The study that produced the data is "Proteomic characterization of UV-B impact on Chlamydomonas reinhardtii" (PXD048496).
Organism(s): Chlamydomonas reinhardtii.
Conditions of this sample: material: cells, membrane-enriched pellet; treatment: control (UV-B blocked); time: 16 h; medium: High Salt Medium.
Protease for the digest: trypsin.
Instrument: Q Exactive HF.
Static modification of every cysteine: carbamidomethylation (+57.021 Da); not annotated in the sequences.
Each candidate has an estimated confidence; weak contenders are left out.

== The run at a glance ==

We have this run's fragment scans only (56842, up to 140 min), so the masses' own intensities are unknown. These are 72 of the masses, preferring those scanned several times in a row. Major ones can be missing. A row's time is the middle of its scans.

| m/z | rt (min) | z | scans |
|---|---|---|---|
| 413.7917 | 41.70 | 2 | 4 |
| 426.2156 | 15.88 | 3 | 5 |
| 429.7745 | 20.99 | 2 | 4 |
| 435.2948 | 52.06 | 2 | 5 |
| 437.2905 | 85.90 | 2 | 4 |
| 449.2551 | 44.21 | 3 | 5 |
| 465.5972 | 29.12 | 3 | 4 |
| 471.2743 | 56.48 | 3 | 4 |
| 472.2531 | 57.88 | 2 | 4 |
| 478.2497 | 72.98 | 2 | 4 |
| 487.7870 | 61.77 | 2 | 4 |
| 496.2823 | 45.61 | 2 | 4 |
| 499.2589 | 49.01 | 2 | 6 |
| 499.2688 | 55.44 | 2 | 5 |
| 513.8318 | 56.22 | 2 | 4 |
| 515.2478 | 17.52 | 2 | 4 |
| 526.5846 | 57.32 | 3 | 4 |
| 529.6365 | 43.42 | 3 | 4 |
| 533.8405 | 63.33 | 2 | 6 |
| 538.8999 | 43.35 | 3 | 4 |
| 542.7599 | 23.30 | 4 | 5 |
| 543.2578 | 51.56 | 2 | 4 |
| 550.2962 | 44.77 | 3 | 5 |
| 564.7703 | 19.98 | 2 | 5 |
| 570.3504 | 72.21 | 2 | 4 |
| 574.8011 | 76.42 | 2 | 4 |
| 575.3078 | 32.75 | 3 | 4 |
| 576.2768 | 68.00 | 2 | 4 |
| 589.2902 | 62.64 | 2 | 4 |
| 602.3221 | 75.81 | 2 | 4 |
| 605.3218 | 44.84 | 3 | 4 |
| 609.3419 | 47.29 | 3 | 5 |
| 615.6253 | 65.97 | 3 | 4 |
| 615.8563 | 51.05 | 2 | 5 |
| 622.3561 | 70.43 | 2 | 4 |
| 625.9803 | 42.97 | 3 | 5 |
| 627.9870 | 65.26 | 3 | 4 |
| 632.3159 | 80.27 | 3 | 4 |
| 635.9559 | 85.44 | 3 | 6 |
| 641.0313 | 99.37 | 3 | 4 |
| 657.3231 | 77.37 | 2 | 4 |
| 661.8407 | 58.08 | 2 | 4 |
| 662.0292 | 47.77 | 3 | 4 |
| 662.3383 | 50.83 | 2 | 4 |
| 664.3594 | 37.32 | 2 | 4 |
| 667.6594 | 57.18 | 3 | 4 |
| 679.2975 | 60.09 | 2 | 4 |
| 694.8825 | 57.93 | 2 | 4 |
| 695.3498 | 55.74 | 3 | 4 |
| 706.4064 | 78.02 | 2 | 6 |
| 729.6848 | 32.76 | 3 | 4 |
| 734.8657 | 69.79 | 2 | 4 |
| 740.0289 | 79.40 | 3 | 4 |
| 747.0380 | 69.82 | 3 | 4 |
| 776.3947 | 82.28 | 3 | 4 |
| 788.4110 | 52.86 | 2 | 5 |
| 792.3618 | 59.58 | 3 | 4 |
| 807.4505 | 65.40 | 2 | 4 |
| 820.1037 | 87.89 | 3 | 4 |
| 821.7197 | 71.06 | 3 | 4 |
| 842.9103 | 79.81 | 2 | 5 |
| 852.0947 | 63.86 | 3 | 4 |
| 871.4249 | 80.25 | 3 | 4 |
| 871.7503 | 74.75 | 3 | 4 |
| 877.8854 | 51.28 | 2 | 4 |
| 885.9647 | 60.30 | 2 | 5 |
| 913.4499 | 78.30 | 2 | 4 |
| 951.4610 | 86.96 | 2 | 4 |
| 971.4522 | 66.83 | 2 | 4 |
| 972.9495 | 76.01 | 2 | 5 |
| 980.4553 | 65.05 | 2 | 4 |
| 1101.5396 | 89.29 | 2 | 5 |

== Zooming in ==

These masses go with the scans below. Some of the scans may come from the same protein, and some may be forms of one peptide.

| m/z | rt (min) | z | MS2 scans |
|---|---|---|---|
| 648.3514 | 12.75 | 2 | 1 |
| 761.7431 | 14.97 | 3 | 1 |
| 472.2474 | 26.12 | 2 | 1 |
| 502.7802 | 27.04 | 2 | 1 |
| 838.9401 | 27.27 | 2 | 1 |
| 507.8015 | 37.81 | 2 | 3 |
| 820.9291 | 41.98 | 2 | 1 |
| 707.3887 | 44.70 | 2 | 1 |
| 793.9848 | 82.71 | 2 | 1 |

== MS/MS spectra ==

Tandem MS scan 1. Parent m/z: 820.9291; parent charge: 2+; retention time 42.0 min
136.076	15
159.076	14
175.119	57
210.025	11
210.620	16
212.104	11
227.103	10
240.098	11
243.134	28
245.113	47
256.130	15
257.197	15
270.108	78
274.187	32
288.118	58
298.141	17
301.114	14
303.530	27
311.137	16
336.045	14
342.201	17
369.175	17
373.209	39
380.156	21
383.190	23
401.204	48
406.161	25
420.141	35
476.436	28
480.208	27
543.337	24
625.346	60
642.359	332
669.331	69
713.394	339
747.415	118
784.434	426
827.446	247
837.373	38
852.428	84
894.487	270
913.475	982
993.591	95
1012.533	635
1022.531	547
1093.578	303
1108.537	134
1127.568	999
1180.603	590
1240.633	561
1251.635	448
Interpreted peaks: 1127.568 -> y11 | 913.475 -> y9 | 1012.533 -> y10 | 1240.633 -> y12 | 784.434 -> y8 | 713.394 -> y7 | 642.359 -> y6 | 270.108 -> b3-H2O | 288.118 -> b3 | 175.119 -> y1 | 401.204 -> b4 | 373.209 -> a4 | 274.187 -> y2 | 243.134 -> internal EL | 383.190 -> b4-H2O | 369.175 -> internal EAAP | 342.201 -> internal LLD | 159.076 -> b2
Likeliest peptide: ASELLDVEAAPAAEVR
Assignment confidence: confident
Source protein: Uncharacterized protein (CHLRE_12g507550v5, A0A2K3D2U2)

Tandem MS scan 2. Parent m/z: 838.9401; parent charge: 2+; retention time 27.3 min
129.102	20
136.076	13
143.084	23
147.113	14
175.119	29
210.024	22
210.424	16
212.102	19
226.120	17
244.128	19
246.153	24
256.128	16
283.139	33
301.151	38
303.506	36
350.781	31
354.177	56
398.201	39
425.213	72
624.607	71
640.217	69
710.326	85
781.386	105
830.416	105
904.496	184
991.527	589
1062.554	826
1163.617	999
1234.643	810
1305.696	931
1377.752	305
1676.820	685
Interpreted peaks: 1163.617 -> y11 | 1305.696 -> y13 | 1062.554 -> y10 | 1234.643 -> y12 | 991.527 -> y9 | 904.496 -> y8 | 830.416 -> precursor-NH3 2+ | 425.213 -> b6-H2O | 354.177 -> b5-H2O | 301.151 -> b4 | 283.139 -> b4-H2O | 175.119 -> y1 | 246.153 -> y2 | 143.084 -> b2 | 244.128 -> internal TAA | 226.120 -> internal TAA-H2O
Likeliest peptide: AAGTAAATASQQAAFLAR
Assignment confidence: confident
Source protein: Uncharacterized protein (CHLRE_05g242858v5, A0A2K3DSE3)

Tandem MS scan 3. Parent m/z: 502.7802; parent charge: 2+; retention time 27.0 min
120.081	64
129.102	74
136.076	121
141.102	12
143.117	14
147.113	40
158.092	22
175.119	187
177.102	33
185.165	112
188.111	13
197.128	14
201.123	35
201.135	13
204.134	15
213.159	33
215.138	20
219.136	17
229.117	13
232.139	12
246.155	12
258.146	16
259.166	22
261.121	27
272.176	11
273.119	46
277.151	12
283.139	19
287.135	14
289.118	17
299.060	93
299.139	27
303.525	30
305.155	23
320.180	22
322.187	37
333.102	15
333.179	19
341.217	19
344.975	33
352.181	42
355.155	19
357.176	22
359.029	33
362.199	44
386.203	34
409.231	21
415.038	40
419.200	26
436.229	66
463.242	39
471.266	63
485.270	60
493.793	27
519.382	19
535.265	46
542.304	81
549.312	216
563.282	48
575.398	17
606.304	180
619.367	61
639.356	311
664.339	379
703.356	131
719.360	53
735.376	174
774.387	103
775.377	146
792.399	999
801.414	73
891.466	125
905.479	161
Interpreted peaks: 792.399 -> y6 | 664.339 -> y5 | 549.312 -> y4 | 175.119 -> y1 | 905.479 -> y7 | 775.377 -> y6-NH3 | 185.165 -> a2 | 774.387 -> y6-H2O | 436.229 -> y3 | 120.081 -> imm F | 322.187 -> y2 | 201.123 -> internal DI-CO | 213.159 -> b2 | 419.200 -> y3-NH3 | 357.176 -> internal LQD | 158.092 -> y1-NH3 | 341.217 -> b3 | 229.117 -> internal DI
Likeliest peptide: VLQDINFR
Assignment confidence: confident
Source protein: Uncharacterized protein (CHLRE_12g507550v5, A0A2K3D2U2)

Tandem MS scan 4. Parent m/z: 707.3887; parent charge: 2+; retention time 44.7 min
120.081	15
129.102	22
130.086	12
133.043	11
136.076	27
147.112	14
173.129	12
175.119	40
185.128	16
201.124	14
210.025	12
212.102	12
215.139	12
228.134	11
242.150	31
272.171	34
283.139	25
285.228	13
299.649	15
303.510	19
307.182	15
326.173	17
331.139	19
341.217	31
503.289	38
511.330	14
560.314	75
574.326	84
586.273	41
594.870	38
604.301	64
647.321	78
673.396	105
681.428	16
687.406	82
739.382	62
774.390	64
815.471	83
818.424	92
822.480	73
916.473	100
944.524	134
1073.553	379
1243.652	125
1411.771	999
Interpreted peaks: 1073.553 -> y10 | 944.524 -> y9 | 1243.652 -> y12 | 574.326 -> y6 | 815.471 -> y8 | 687.406 -> y7 | 175.119 -> y1 | 503.289 -> y5 | 341.217 -> b4 | 242.150 -> b3
Likeliest peptide: VAAVEEQLAGLTGR
Assignment confidence: confident
Source protein: Uncharacterized protein (CHLRE_05g242858v5, A0A2K3DSE3)

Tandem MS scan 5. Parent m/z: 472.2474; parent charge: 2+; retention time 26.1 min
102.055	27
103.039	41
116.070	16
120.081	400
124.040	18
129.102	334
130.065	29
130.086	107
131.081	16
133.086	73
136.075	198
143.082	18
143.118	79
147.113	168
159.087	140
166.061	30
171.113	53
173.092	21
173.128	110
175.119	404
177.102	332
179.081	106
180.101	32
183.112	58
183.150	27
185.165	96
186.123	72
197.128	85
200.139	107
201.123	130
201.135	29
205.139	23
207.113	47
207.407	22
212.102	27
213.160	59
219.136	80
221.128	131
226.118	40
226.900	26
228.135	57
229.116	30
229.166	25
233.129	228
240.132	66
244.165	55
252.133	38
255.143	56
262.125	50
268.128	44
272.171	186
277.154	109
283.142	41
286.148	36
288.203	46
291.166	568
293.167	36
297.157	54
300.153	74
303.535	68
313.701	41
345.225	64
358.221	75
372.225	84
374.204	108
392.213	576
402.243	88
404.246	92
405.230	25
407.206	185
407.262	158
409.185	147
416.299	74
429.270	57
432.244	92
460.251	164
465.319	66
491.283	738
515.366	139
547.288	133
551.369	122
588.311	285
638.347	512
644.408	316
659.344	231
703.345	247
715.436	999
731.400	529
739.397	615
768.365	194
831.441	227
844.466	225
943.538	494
Interpreted peaks: 491.283 -> y5 | 739.397 -> y7 | 392.213 -> y4 | 291.166 -> y3 | 638.347 -> y6 | 120.081 -> imm F | 129.102 -> y1-H2O | 177.102 -> a2 | 147.113 -> y1 | 374.204 -> y4-H2O | 130.086 -> y1-NH3 | 186.123 -> y2-H2O
Likeliest peptide: GFTFVTSGK
Assignment confidence: confident
Source protein: Dynamin N-terminal domain-containing protein (CHLRE_12g557250v5, A8JGY8)

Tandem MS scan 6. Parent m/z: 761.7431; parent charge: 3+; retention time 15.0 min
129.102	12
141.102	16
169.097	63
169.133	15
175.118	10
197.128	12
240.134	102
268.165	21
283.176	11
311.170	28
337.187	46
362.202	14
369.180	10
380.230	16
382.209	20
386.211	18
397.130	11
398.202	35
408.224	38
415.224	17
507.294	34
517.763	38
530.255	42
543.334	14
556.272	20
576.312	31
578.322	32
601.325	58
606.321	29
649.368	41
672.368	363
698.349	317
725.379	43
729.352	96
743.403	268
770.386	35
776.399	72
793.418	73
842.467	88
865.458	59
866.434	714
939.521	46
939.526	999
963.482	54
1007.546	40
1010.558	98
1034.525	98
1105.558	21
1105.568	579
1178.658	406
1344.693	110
Interpreted peaks: 939.526 -> y11 | 866.434 -> b10 | 1105.568 -> b13 | 1178.658 -> y14 | 672.368 -> y8 | 698.349 -> b8 | 743.403 -> y9 | 1344.693 -> b16 | 240.134 -> internal AAP | 1034.525 -> b12 | 1010.558 -> y12 | 842.467 -> y10 | 169.097 -> b2-NH3 | 963.482 -> b11 | 939.521 -> y23-H2O 2+ | 337.187 -> internal APAP | 530.255 -> b6 | 408.224 -> internal PAPAA | 517.763 -> b12 2+ | 398.202 -> b9 2+ | 507.294 -> internal PAAPVA | 311.170 -> internal AAPA | 268.165 -> internal APV | 382.209 -> internal PAAAA | 415.224 -> y5-H2O | 169.133 -> internal PV-CO | 362.202 -> y4 | 197.128 -> internal PV | 129.102 -> y1-H2O
Likeliest peptide: KGSDAAPAPAPAAPAAPVAPAAAASGK
Assignment confidence: confident
Source protein: Uncharacterized protein (CHLRE_12g507550v5, A0A2K3D2U2)

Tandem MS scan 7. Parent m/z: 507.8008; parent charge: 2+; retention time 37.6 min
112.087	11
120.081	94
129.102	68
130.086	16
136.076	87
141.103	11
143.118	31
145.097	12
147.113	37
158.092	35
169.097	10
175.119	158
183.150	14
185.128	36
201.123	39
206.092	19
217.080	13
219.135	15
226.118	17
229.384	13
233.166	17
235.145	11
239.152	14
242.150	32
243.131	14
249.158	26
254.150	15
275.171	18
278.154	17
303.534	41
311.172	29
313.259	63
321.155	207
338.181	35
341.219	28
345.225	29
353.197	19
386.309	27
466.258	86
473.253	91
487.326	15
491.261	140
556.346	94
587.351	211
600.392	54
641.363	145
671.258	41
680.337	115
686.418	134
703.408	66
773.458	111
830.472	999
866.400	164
Interpreted peaks: 830.472 -> y8 | 587.351 -> y5 | 175.119 -> y1 | 686.418 -> y6 | 773.458 -> y7 | 185.128 -> b2 | 158.092 -> y1-NH3 | 242.150 -> b3 | 311.172 -> b4-H2O | 345.225 -> y3 | 112.087 -> imm R-NH3
Likeliest peptide: ALGSVLEAVR
Assignment confidence: confident
Source protein: Uncharacterized protein (CHLRE_05g242858v5, A0A2K3DSE3)

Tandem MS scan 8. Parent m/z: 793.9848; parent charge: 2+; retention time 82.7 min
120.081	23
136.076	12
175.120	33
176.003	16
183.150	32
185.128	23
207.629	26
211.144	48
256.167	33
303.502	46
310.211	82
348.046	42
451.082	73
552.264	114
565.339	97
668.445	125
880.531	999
Interpreted peaks: 880.531 -> y8 | 668.445 -> y6 | 310.211 -> internal PLV | 211.144 -> internal PL | 175.120 -> y1 | 256.167 -> b3 | 183.150 -> internal PL-CO | 185.128 -> b2
Likeliest peptide: ALAPLVAAPDVAPLLR
Assignment confidence: probable
Source protein: Uncharacterized protein (CHLRE_15g642050v5, A0A2K3CWX3)

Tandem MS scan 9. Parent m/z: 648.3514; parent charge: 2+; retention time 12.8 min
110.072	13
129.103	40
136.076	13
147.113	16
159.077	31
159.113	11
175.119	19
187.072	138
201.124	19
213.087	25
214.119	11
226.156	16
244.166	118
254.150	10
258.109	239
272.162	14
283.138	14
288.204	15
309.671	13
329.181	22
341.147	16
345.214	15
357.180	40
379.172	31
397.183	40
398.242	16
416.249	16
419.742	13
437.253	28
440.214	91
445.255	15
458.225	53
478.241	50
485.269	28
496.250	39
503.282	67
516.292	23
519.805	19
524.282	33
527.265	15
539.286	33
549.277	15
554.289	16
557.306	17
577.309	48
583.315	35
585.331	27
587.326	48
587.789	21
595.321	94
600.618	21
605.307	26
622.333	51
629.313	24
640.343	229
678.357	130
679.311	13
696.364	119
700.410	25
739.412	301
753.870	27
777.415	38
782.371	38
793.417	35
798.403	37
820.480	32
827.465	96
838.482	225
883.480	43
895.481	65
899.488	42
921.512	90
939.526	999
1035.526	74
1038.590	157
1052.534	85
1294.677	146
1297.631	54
Interpreted peaks: 939.526 -> y9 | 739.412 -> y7 | 258.109 -> b3 | 640.343 -> y6 | 838.482 -> y8 | 1038.590 -> y10 | 187.072 -> b2 | 244.166 -> y2 | 440.214 -> b5-H2O | 921.512 -> y9-H2O | 1052.534 -> b11 | 503.282 -> y5 | 458.225 -> b5 | 622.333 -> y6-H2O | 129.103 -> y1-H2O | 397.183 -> internal HSAT | 357.180 -> b4 | 793.417 -> b8 | 539.286 -> b6-H2O | 820.480 -> y8-H2O | 159.077 -> a2 | 437.253 -> internal TVVH | 485.269 -> y5-H2O | 329.181 -> a4 | 519.805 -> y10 2+ | 201.124 -> internal VT | 416.249 -> y4 | 147.113 -> y1 | 226.156 -> y2-H2O | 398.242 -> y4-H2O | 345.214 -> y3 | 272.162 -> internal AVT | 419.742 -> y8 2+ | 110.072 -> imm H | 254.150 -> internal AVT-H2O
Likeliest peptide: DAAVTVVHSATPK
Assignment confidence: confident
Source protein: Uncharacterized protein (CHLRE_17g698450v5, A0A2K3CNR2)

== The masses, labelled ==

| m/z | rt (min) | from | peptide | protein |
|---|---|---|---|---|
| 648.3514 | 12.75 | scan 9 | DAAVTVVHSATPK | Uncharacterized protein (A0A2K3CNR2) |
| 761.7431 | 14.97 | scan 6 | KGSDAAPAPAPAAPAAPVAPAAAASGK | Uncharacterized protein (A0A2K3D2U2) |
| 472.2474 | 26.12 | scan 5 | GFTFVTSGK | Dynamin N-terminal domain-containing protein (A8JGY8) |
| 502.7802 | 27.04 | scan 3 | VLQDINFR | Uncharacterized protein (A0A2K3D2U2) |
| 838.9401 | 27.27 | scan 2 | AAGTAAATASQQAAFLAR | Uncharacterized protein (A0A2K3DSE3) |
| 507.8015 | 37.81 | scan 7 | ALGSVLEAVR | Uncharacterized protein (A0A2K3DSE3) |
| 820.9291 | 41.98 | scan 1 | ASELLDVEAAPAAEVR | Uncharacterized protein (A0A2K3D2U2) |
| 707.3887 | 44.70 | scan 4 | VAAVEEQLAGLTGR | Uncharacterized protein (A0A2K3DSE3) |
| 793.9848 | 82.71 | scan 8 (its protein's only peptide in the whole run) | ALAPLVAAPDVAPLLR | Uncharacterized protein (A0A2K3CWX3) (rests on one peptide) |

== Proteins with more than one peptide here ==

- Scans 1, 3 and 6: 3 peptides of Uncharacterized protein (CHLRE_12g507550v5, A0A2K3D2U2). These scans cover residues 67-74, 111-126 and 582-608 of its 703 residues.
- Scans 2, 4 and 7: 3 peptides of Uncharacterized protein (CHLRE_05g242858v5, A0A2K3DSE3). These scans cover residues 428-441, 1910-1927 and 2089-2098 of its 2475 residues.